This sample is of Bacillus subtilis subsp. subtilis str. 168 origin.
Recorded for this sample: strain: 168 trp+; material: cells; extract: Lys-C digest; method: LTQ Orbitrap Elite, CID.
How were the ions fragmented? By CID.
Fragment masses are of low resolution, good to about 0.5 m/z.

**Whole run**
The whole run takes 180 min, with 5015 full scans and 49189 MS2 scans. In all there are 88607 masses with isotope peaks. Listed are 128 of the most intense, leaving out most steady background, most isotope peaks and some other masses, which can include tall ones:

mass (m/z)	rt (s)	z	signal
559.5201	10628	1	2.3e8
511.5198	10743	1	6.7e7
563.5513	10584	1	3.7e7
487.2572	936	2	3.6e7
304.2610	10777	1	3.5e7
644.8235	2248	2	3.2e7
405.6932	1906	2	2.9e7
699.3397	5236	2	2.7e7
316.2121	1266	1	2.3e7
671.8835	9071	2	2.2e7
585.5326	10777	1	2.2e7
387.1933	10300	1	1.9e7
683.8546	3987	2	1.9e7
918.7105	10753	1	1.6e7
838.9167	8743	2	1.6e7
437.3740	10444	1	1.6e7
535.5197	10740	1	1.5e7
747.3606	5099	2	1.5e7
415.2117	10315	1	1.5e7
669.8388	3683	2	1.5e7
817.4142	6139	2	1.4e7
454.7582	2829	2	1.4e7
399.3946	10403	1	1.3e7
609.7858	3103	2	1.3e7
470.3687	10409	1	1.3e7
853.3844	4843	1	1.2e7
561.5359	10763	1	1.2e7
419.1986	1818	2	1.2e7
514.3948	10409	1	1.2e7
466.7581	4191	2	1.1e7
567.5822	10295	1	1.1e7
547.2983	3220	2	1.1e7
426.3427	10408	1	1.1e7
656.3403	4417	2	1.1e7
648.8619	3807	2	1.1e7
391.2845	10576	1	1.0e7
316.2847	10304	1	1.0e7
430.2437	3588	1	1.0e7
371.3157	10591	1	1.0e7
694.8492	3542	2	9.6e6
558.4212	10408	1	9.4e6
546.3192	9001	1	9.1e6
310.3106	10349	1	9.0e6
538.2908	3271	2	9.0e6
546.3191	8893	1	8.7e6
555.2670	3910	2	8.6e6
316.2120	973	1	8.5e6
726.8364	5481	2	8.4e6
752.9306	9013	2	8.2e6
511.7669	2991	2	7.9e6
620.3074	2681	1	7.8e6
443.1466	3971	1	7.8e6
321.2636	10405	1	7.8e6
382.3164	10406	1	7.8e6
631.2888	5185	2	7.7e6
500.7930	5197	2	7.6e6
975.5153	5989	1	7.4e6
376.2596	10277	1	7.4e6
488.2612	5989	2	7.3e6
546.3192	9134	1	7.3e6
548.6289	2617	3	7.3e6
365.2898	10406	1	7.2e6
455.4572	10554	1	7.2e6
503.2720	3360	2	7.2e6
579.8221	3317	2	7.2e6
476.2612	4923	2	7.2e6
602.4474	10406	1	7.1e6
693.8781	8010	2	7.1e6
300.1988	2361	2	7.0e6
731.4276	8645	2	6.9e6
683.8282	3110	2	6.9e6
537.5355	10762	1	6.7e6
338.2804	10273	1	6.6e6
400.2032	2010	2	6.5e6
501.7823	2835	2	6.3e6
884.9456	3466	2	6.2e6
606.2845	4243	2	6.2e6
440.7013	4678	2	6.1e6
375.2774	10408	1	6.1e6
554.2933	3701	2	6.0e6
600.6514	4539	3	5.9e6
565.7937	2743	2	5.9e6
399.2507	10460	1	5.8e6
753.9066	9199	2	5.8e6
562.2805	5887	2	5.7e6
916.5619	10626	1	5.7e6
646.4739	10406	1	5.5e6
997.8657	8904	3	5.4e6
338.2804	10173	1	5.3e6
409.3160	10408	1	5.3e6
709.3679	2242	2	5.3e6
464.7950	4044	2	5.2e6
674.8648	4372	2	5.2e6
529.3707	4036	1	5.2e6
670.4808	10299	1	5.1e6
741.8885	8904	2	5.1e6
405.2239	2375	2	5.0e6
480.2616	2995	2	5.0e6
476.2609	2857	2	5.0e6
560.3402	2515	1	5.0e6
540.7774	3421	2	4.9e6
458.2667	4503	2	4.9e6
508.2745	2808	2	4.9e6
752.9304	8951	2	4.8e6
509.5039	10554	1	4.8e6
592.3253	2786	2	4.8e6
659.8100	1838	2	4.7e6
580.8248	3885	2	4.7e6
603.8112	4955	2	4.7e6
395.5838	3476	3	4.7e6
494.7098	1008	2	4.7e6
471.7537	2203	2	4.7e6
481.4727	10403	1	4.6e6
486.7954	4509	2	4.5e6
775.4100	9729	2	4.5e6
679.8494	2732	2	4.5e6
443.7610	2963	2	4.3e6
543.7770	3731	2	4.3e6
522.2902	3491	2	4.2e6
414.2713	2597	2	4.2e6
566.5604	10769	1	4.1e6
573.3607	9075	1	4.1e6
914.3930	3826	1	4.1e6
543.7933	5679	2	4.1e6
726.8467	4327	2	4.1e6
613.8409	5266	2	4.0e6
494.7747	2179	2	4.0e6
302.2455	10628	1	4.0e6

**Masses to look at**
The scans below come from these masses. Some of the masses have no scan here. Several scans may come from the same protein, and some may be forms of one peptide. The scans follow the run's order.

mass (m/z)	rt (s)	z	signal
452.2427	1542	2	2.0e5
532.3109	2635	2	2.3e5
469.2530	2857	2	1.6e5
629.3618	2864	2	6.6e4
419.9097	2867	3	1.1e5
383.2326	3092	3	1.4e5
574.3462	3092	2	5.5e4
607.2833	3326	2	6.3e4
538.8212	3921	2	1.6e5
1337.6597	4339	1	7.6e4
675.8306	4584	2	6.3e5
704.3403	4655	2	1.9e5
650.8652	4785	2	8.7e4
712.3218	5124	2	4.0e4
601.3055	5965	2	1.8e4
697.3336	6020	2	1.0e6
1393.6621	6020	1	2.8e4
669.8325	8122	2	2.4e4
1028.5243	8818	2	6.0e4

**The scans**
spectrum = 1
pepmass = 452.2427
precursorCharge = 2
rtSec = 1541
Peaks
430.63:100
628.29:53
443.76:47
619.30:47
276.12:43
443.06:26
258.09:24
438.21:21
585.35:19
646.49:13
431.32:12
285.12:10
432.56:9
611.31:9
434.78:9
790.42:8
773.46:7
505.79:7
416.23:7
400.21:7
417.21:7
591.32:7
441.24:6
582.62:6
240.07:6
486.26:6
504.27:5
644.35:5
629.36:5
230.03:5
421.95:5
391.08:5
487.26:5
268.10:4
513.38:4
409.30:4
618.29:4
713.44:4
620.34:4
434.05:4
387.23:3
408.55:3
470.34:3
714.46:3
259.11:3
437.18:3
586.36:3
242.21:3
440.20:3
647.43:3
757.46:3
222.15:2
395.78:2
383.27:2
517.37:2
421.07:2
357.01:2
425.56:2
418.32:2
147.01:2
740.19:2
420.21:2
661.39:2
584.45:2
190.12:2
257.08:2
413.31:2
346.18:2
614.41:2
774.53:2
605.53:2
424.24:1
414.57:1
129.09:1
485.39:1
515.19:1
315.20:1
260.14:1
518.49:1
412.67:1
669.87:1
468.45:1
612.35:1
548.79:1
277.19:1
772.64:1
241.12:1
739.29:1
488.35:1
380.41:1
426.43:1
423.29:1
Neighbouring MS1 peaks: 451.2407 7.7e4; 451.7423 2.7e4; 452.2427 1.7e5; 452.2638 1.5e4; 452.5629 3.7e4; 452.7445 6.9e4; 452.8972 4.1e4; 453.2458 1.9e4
Ion assignments: no assignments
ID: no confident match

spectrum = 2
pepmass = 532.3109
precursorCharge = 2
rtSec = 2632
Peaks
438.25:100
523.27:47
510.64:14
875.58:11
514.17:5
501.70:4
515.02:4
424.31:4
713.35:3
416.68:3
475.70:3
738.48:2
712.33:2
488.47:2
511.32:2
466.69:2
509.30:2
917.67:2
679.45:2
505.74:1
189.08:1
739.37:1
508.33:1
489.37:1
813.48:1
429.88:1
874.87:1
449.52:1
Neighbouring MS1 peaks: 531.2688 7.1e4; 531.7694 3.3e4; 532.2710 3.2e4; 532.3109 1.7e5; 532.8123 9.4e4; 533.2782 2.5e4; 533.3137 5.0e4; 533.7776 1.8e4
Ion assignments: 875.58 [y7] | 438.25 [y7++] | 523.27 [parent-H2O++]
ID: STPVK(+43.01)VYVK
Confidence: 80%
Lower-ranked matches: STPVKVYVK(+43.01) - 10%
The fragments leave the site open.

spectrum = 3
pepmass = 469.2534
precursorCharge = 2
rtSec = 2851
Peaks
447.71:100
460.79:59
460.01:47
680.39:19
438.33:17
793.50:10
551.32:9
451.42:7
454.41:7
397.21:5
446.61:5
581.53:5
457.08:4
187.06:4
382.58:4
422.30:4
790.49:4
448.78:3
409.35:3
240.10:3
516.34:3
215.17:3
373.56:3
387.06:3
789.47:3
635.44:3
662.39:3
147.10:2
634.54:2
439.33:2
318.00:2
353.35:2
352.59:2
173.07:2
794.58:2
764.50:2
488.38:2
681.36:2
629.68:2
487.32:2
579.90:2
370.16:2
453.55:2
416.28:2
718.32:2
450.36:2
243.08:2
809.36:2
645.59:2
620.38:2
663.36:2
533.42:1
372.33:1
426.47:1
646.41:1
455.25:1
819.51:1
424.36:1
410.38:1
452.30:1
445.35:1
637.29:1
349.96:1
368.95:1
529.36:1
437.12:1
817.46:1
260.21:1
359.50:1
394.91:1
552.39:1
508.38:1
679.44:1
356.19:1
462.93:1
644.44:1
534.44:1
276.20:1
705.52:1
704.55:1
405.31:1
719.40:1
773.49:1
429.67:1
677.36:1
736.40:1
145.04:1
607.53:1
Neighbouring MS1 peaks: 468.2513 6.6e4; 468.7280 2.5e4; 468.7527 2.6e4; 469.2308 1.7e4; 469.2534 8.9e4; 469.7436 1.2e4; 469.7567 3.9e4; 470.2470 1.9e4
Ion assignments: 147.10 [y1] | 422.30 [y3] | 551.32 [y4] | 680.39 [y5] | 793.50 [y6] | 397.21 [y6++] | 516.34 [b4] | 662.39 [y5-H2O] | 240.10 [b2-H2O] | 460.01 [parent-H2O++] | 552.39 [y4 isotope] | 681.36 [y5 isotope] | 794.58 [y6 isotope]
ID: (+43.01)-TLEEFKK
Confidence: 90%

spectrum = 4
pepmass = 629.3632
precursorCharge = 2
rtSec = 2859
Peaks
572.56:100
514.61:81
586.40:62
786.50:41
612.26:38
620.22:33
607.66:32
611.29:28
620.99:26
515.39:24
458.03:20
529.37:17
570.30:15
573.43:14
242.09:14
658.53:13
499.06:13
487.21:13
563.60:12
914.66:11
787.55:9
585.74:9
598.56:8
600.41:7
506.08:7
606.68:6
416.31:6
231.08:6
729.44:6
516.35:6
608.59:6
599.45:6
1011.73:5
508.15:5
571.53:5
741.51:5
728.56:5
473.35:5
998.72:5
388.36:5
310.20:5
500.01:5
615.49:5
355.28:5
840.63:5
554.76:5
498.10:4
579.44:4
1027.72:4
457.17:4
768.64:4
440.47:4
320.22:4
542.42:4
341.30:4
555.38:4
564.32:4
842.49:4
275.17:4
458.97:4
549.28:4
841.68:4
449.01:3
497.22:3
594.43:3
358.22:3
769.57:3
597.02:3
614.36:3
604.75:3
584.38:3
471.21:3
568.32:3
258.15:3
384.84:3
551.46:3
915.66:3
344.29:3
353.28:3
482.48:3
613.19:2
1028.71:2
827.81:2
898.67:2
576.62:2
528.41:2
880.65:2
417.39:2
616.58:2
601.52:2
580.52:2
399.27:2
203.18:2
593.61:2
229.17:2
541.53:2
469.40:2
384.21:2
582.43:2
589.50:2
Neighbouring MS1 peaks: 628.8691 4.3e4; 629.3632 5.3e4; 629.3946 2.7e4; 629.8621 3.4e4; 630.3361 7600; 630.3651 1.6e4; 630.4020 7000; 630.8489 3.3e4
Ion assignments: 416.31 [y3] | 529.37 [y4] | 658.53 [y5] | 786.50 [y6] | 914.66 [y7] | 458.03 [y7++] | 1027.72 [y8] | 514.61 [y8++] | 231.08 [b2] | 344.29 [b3] | 600.41 [b5] | 729.44 [b6] | 842.49 [b7] | 998.72 [b8] | 399.27 [y3-NH3] | 582.43 [b5-H2O] | 203.18 [a2] | 620.22 [parent-H2O++] | 417.39 [y3 isotope] | 601.52 [b5 isotope] | 787.55 [y6 isotope] | 915.66 [y7 isotope] | 1028.71 [y8 isotope]
ID: TEIKQELRQL
Confidence: 99%

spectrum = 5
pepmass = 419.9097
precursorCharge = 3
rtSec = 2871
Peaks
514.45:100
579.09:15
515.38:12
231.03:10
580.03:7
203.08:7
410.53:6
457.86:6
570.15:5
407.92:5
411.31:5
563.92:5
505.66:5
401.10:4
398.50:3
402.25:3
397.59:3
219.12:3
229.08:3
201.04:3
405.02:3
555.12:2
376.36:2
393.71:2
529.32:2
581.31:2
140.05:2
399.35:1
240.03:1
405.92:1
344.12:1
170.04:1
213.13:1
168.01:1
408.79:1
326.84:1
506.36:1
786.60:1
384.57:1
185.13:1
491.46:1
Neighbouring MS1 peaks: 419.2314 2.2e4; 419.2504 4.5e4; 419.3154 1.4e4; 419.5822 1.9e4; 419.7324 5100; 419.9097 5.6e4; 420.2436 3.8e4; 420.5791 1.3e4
Same neutral mass as scan 4, in a different charge state and at about the same time. The peaks in common include that scan's b2, y4, y7++ and y8++.
Ion assignments: 529.32 [y4] | 393.71 [y6++] | 457.86 [y7++] | 514.45 [y8++] | 579.09 [y9++] | 231.03 [b2] | 563.92 [b9++] | 203.08 [a2]
ID: TEIKQELRQL
Confidence: 99%

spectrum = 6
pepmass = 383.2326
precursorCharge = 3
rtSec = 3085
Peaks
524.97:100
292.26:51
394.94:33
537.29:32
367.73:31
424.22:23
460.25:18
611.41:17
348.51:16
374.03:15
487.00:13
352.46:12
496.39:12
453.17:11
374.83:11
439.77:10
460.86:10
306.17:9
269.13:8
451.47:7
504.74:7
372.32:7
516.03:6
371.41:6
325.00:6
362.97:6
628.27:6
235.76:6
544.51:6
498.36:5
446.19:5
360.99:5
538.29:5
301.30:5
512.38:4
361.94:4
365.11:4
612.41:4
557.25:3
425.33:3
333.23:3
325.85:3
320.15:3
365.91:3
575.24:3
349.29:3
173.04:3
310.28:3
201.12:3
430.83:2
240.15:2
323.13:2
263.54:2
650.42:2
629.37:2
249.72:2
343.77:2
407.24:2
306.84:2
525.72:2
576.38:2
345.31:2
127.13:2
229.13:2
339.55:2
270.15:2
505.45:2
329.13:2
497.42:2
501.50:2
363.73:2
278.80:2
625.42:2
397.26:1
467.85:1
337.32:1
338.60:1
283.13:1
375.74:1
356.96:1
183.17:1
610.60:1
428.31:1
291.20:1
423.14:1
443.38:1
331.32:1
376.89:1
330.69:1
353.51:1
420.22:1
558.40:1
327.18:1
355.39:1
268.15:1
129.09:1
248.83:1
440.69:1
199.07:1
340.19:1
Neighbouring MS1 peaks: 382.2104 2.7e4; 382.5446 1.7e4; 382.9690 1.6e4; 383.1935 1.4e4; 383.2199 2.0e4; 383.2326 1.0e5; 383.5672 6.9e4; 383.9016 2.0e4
Ion assignments: 310.28 [y2] | 424.22 [y3] | 537.29 [y4] | 650.42 [y5] | 460.25 [y7++] | 524.97 [y8++] | 498.36 [b4] | 611.41 [b5] | 306.17 [b5++] | 292.26 [y2-H2O] | 201.12 [a2] | 425.33 [y3 isotope] | 538.29 [y4 isotope] | 612.41 [b5 isotope]
ID: VERLLINYK
Confidence: 99%

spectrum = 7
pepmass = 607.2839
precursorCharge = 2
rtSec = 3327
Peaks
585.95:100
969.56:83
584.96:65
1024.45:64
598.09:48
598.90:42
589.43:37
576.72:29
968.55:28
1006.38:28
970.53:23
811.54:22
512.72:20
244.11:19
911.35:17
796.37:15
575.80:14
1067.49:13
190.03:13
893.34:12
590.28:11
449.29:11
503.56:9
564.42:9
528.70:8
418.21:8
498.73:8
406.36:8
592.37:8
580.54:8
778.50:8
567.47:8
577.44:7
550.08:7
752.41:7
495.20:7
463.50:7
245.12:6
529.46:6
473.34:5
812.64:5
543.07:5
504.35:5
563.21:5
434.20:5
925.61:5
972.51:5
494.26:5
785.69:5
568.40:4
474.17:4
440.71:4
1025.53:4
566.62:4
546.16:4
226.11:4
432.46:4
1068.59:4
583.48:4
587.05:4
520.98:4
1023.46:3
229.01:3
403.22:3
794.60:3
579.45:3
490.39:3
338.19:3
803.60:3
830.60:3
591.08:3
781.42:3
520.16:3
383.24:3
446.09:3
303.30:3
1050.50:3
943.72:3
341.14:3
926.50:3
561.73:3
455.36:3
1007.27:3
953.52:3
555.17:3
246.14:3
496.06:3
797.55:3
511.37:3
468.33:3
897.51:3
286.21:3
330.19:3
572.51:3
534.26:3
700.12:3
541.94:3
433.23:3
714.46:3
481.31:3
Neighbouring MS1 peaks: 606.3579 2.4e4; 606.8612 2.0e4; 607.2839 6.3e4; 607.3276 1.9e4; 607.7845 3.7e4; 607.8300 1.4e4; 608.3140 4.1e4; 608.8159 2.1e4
Ion assignments: 403.22 [y3] | 534.26 [y4] | 244.11 [b2] | 494.26 [b4] | 811.54 [b7] | 406.36 [b7++] | 953.52 [y8-NH3] | 226.11 [b2-H2O] | 598.09 [parent-H2O++] | 812.64 [b7 isotope]
ID: (+43.01)-EALHEGMDLR
Confidence: 40%

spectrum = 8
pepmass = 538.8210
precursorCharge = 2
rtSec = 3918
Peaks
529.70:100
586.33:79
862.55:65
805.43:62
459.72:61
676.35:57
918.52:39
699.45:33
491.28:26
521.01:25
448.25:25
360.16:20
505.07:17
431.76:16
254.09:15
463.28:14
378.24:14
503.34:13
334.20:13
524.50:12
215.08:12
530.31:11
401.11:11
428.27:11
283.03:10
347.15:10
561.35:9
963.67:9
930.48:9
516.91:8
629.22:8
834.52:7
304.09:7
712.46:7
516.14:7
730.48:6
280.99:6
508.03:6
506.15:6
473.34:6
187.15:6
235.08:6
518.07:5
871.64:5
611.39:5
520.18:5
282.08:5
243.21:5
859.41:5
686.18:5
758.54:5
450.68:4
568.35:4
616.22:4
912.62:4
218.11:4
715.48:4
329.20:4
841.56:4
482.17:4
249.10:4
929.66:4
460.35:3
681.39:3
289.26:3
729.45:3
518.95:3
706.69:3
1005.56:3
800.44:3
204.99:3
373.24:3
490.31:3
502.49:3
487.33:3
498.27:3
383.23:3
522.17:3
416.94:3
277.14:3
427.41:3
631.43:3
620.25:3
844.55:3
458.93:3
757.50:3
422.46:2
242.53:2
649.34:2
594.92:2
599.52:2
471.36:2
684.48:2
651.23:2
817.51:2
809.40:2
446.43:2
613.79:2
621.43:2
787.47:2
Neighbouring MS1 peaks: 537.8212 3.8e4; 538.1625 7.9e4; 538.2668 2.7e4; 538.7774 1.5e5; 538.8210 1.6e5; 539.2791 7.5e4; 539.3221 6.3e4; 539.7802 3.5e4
Ion assignments: 428.27 [y4] | 586.33 [y6] | 699.45 [y7] | 862.55 [y8] | 431.76 [y8++] | 963.67 [y9] | 215.08 [b2] | 378.24 [b3] | 491.28 [b4] | 649.34 [b6] | 817.51 [b8] | 930.48 [b9] | 243.21 [y2-NH3] | 568.35 [y6-H2O] | 681.39 [y7-H2O] | 844.55 [y8-H2O] | 360.16 [b3-H2O] | 631.43 [b6-H2O] | 187.15 [a2] | 463.28 [a4] | 529.70 [parent-H2O++]
ID: ITYLGTPAIK
Confidence: 99%

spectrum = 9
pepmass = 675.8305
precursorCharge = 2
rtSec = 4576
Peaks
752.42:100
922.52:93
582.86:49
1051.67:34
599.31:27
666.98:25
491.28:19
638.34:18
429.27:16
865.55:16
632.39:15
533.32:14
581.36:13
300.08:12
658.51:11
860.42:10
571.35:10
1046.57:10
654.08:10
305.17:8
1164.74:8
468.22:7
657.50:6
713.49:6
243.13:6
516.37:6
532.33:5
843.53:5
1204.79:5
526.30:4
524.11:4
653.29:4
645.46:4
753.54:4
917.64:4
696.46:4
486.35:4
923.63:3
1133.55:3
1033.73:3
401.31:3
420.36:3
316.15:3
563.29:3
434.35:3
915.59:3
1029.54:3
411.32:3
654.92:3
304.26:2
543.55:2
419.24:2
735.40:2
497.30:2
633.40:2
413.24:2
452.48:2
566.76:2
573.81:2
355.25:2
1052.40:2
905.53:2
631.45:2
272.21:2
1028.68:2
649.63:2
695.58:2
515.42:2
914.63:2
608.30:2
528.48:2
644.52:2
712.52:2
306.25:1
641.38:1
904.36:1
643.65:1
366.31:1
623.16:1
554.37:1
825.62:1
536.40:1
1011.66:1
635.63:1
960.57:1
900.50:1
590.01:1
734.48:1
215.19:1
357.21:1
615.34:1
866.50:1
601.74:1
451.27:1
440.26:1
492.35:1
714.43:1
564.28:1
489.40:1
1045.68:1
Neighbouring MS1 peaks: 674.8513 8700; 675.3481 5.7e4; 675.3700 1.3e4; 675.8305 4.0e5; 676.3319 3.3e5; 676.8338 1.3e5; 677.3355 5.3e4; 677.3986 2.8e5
Ion assignments: 305.17 [y3] | 434.35 [y4] | 491.28 [y5] | 638.34 [y6] | 752.42 [y7] | 865.55 [y8] | 922.52 [y9] | 1051.67 [y10] | 526.30 [y10++] | 1164.74 [y11] | 582.86 [y11++] | 300.08 [b3] | 429.27 [b4] | 486.35 [b5] | 599.31 [b6] | 713.49 [b7] | 860.42 [b8] | 1046.57 [b10] | 1133.55 [b11] | 735.40 [y7-NH3] | 411.32 [b4-H2O] | 468.22 [b5-H2O] | 581.36 [b6-H2O] | 696.46 [b7-NH3] | 843.53 [b8-NH3] | 1029.54 [b10-NH3] | 401.31 [a4] | 571.35 [a6] | 666.98 [parent-H2O++] | 492.35 [y5 isotope] | 714.43 [b7 isotope] | 753.54 [y7 isotope] | 866.50 [y8 isotope] | 923.63 [y9 isotope]
ID: GELEGINFGESAK
Confidence: 99%

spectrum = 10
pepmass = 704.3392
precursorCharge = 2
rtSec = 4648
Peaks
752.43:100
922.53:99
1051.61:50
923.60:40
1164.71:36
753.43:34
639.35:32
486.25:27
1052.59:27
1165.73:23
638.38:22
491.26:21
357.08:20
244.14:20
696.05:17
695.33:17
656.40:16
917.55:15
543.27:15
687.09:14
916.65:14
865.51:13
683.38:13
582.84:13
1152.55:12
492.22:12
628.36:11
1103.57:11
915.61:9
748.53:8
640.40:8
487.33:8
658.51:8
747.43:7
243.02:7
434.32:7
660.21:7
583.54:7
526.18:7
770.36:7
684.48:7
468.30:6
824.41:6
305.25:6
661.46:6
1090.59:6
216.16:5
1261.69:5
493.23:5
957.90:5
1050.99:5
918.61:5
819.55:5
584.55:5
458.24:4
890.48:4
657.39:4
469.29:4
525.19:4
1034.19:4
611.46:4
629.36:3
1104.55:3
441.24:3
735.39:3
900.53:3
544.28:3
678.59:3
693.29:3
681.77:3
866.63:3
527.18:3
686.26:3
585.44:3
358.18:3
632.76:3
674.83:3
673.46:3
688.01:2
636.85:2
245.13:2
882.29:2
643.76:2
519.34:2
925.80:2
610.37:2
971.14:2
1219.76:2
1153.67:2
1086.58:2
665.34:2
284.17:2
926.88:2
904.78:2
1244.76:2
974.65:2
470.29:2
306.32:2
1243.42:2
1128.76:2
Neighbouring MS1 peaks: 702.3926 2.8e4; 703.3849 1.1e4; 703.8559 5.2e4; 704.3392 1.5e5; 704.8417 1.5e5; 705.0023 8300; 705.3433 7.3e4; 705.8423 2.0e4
Relative to scan 9, this peptide measures about 57.02 Da heavier. The peaks in common include that scan's y4, y5, y7, y8, y9, y10, y11 and y11++. Moved by the same mass: that scan's b4 to 486.25, b5 to 543.27, b6 to 656.40, b7 to 770.36, b8 to 917.55.
Ion assignments: 305.25 [y3] | 434.32 [y4] | 491.26 [y5] | 752.43 [y7] | 865.51 [y8] | 922.53 [y9] | 1051.61 [y10] | 1164.71 [y11] | 582.84 [y11++] | 244.14 [b2] | 486.25 [b4] | 543.27 [b5] | 656.40 [b6] | 770.36 [b7] | 917.55 [b8] | 974.65 [b9] | 1103.57 [b10] | 1261.69 [b12] | 735.39 [y7-NH3] | 468.30 [b4-H2O] | 900.53 [b8-NH3] | 1086.58 [b10-NH3] | 216.16 [a2] | 458.24 [a4] | 628.36 [a6] | 638.38 [y6 or b6-H2O] | 695.33 [parent-H2O++] | 487.33 [b4 isotope] | 544.28 [b5 isotope] | 657.39 [b6 isotope] | 753.43 [y7 isotope] | 866.63 [y8 isotope] | 918.61 [b8 isotope] | 923.60 [y9 isotope] | 1052.59 [y10 isotope] | 1104.55 [b10 isotope] | 1165.73 [y11 isotope]
ID: (+57.02)-GELEGINFGESAK
Confidence: 70%

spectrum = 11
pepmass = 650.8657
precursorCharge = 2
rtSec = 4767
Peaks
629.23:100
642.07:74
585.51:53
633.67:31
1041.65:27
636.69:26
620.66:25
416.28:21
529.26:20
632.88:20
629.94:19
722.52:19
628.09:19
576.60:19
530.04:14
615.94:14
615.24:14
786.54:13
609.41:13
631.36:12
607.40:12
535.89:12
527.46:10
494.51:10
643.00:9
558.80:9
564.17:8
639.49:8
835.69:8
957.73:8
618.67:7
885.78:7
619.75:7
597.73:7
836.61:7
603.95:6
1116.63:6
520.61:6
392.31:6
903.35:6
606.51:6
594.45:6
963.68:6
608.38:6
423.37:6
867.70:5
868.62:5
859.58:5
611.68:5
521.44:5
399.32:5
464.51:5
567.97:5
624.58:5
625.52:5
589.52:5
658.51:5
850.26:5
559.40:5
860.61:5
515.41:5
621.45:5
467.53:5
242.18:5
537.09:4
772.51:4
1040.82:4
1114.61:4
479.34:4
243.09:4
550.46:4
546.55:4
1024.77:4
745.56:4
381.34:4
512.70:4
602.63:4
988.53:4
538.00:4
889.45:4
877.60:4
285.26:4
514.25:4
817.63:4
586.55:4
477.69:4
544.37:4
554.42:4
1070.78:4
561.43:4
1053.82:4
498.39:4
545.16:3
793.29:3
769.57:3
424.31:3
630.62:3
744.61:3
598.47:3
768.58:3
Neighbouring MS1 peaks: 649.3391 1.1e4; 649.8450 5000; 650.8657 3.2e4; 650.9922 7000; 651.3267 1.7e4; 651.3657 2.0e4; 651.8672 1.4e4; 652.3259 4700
Compared with scan 4, the neutral mass is about 43.00 Da heavier. Recurring here: scan 4's y3, y4, y5 and y6. Moved by the same mass, divided by the ion's charge: that scan's b6 to 772.51, b8 to 1041.65, y8 to 1070.78, y8++ to 535.89.
Ion assignments: 416.28 [y3] | 529.26 [y4] | 658.51 [y5] | 786.54 [y6] | 1070.78 [y8] | 535.89 [y8++] | 515.41 [b4] | 772.51 [b6] | 1041.65 [b8] | 585.51 [b9++] | 242.18 [y2-H2O] | 498.39 [b4-NH3] | 642.07 [parent-H2O++]
ID: TEIK(+43.01)QELRQL
Confidence: 85%
Lower-ranked matches: (+43.01)-TEIKQELRQL - 5%
The fragments leave the site open.

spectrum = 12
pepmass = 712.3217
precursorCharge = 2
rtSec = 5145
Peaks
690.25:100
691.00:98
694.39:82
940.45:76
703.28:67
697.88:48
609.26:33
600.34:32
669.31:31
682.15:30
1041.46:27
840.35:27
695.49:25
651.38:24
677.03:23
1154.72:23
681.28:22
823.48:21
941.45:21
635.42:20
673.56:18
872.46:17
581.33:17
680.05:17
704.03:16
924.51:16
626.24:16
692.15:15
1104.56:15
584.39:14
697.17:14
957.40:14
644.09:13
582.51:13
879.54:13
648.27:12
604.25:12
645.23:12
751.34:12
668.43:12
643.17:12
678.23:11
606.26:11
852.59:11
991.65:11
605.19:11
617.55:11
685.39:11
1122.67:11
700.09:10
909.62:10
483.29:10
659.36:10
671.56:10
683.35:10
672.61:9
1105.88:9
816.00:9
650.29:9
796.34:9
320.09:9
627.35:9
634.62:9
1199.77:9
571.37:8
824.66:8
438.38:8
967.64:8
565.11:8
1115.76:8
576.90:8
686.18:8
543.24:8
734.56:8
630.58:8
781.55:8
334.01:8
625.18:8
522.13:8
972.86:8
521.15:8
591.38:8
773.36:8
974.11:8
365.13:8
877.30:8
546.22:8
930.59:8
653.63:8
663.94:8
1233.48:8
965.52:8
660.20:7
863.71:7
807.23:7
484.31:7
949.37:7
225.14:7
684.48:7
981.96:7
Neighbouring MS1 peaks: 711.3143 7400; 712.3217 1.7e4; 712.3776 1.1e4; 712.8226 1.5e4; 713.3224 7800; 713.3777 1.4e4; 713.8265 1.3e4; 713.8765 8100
Ion assignments: 840.35 [y7] | 1104.56 [y9] | 609.26 [y10++] | 320.09 [b2] | 483.29 [b3] | 584.39 [b4] | 685.39 [b5] | 600.34 [y10-H2O++] | 796.34 [b6-H2O] | 703.28 [parent-H2O++]
ID: (+43.01)-YLYTTEEYNGK
Confidence: 40%

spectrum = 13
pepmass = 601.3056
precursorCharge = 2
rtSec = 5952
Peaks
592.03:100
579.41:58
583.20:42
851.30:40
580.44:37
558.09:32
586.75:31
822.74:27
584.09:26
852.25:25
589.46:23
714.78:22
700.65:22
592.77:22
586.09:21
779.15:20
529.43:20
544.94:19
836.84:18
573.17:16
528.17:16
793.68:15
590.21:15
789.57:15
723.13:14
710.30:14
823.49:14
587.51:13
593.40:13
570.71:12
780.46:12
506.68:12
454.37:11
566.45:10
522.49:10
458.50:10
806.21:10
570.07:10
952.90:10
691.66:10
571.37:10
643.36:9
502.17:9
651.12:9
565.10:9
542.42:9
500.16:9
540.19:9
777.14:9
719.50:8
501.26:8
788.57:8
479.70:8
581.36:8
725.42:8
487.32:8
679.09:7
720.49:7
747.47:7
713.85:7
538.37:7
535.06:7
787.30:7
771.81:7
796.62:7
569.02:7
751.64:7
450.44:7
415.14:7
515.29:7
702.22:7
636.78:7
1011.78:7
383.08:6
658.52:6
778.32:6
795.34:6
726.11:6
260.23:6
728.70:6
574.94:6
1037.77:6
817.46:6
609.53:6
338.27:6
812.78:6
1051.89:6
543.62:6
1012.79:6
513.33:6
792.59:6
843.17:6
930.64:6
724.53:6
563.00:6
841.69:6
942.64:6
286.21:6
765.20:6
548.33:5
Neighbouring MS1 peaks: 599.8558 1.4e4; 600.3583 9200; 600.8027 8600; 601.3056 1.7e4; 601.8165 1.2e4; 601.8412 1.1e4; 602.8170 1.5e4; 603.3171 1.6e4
Ion assignments: no assignments
ID: no reliable match

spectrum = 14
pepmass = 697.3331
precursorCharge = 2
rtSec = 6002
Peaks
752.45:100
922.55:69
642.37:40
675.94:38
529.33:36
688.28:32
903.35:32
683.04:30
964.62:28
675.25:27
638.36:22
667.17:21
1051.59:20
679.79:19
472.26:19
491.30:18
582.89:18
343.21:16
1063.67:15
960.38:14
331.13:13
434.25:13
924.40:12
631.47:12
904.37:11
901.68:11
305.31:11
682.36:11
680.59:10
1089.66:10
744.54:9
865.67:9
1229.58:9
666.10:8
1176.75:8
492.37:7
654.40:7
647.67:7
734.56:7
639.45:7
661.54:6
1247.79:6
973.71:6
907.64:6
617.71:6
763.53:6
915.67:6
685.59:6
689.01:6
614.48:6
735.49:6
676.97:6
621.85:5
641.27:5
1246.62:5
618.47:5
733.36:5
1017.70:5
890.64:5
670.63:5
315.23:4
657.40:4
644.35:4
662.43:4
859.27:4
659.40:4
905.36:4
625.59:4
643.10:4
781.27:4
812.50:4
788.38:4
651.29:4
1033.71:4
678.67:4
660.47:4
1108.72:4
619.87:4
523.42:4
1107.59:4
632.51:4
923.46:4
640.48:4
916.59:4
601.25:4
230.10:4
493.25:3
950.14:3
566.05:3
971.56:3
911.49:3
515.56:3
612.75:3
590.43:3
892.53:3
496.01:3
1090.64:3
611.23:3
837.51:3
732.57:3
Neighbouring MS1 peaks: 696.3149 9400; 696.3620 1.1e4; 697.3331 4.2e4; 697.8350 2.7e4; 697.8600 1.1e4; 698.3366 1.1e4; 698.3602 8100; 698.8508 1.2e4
Against scan 9, this peptide measures about 43.01 Da heavier. Shared peaks include that scan's y4, y5, y6, y7, y8, y9, y10 and y11++. Moved by the same mass: scan 9's b3 to 343.21, b4 to 472.26, b5 to 529.33, b6 to 642.37, b8 to 903.35.
Ion assignments: 305.31 [y3] | 434.25 [y4] | 491.30 [y5] | 638.36 [y6] | 752.45 [y7] | 865.67 [y8] | 922.55 [y9] | 1051.59 [y10] | 582.89 [y11++] | 230.10 [b2] | 343.21 [b3] | 472.26 [b4] | 529.33 [b5] | 642.37 [b6] | 903.35 [b8] | 960.38 [b9] | 1089.66 [b10] | 1229.58 [b12-H2O] | 315.23 [a3] | 688.28 [parent-H2O++] | 492.37 [y5 isotope] | 639.45 [y6 isotope] | 904.37 [b8 isotope] | 923.46 [y9 isotope] | 1090.64 [b10 isotope]
ID: (+43.01)-GELEGINFGESAK
Confidence: 90%

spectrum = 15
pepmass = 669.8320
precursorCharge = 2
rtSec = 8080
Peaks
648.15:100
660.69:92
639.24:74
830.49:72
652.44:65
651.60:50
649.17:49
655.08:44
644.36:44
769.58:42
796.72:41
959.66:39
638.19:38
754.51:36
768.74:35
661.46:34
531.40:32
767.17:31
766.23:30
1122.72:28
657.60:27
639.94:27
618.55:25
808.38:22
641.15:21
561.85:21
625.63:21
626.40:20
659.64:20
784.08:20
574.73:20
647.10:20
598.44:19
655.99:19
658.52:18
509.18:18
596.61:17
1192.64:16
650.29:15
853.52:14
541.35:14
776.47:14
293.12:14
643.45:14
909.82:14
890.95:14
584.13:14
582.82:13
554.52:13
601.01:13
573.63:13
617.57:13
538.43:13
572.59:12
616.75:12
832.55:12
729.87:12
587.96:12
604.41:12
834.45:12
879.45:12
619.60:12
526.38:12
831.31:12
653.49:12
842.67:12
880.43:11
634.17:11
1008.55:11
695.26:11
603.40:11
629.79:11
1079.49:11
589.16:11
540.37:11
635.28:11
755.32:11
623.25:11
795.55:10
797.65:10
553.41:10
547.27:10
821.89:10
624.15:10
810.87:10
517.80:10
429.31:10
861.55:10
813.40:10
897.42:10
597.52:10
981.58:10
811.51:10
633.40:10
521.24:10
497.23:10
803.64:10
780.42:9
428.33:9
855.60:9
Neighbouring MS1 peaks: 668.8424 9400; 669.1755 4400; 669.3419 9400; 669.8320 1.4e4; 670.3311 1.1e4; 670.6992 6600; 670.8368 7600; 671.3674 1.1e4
Ion assignments: 531.40 [y5] | 644.36 [y6] | 830.49 [y7] | 959.66 [y8] | 1122.72 [y9] | 509.18 [b4] | 695.26 [b5] | 808.38 [b6] | 1008.55 [b8] | 1079.49 [b9] | 1192.64 [b10] | 660.69 [parent-H2O++] | 831.31 [y7 isotope]
ID: DTYEWLEAALK
Confidence: 99%

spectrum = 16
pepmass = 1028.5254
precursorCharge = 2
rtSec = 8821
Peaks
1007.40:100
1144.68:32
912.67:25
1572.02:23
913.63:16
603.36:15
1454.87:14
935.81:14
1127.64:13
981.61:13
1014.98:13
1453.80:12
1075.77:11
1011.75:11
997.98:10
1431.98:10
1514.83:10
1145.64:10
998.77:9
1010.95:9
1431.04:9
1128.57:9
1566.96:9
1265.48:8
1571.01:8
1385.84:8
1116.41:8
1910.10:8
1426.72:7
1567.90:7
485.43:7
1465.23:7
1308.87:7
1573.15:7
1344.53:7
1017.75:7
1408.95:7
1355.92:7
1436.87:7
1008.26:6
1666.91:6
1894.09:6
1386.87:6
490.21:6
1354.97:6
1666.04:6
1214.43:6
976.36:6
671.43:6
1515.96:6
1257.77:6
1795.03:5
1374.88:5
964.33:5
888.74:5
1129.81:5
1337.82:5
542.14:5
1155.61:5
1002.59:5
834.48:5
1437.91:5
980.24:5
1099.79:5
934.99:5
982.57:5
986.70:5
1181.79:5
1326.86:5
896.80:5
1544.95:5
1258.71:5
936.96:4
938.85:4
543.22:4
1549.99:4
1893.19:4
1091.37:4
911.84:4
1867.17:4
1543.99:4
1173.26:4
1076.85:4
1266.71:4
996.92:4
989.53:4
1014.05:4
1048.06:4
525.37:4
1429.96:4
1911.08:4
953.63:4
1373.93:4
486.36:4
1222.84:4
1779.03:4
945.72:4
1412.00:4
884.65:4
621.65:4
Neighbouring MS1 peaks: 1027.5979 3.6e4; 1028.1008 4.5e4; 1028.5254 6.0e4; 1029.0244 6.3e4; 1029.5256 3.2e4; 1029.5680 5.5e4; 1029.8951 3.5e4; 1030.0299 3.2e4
Ion assignments: 603.36 [y5] | 912.67 [y8] | 1075.77 [y9] | 1222.84 [y10] | 1385.84 [y11] | 1514.83 [y12] | 671.43 [b5] | 834.48 [b6] | 981.61 [b7] | 1144.68 [b8] | 1453.80 [b11] | 1566.96 [b12] | 1666.04 [b13] | 1795.03 [b14] | 1910.10 [b15] | 525.37 [b4-NH3] | 1127.64 [b8-NH3] | 1337.82 [b10-NH3] | 1436.87 [b11-NH3] | 1549.99 [b12-NH3] | 953.63 [a7] | 913.63 [y8 isotope] | 982.57 [b7 isotope] | 1076.85 [y9 isotope] | 1128.57 [b8-NH3 isotope] | 1145.64 [b8 isotope] | 1386.87 [y11 isotope] | 1437.91 [b11-NH3 isotope] | 1515.96 [y12 isotope] | 1567.90 [b12 isotope] | 1666.91 [b13 isotope] | 1911.08 [b15 isotope]
ID: (+43.01)-IRNDEYFYPLVLVEDK
Confidence: 75%

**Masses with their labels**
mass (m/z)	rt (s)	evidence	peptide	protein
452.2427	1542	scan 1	unknown	-
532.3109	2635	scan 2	STPVK(+43.01)VYVK (site uncertain)	dapH
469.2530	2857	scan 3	(+43.01)-TLEEFKK	ylbP
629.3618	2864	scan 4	TEIKQELRQL	dapH
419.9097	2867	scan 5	TEIKQELRQL	dapH
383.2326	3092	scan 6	VERLLINYK	ylbP
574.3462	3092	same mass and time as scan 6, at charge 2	VERLLINYK	ylbP
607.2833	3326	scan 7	(+43.01)-EALHEGMDLR (only a guess)	galM, if the peptide is right
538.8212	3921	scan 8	ITYLGTPAIK	galM
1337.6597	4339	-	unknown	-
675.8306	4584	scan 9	GELEGINFGESAK	dapH
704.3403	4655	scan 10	(+57.02)-GELEGINFGESAK (uncertain)	dapH, if the peptide is right
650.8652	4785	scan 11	TEIK(+43.01)QELRQL (site uncertain)	dapH
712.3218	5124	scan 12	(+43.01)-YLYTTEEYNGK (only a guess)	degS, if the peptide is right
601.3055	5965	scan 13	unknown	-
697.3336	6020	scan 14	(+43.01)-GELEGINFGESAK	dapH
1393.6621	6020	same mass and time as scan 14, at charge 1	(+43.01)-GELEGINFGESAK	dapH
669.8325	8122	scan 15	DTYEWLEAALK	yuzD
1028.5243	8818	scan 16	(+43.01)-IRNDEYFYPLVLVEDK (uncertain)	yuzD, if the peptide is right

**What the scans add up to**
- Scans 2, 4, 5, 9, 11 and 14: 3 peptides of 2,3,4,5-tetrahydropyridine-2,6-dicarboxylate N-acetyltransferase (dapH, O34981). These scans cover residues 19-40 and 227-236 of its 236 residues. Scan 10 may belong here too.
- Scans 3 and 6: 2 peptides of Uncharacterized N-acetyltransferase YlbP (ylbP, O34468). These scans cover residues 4-19 of its 160 residues.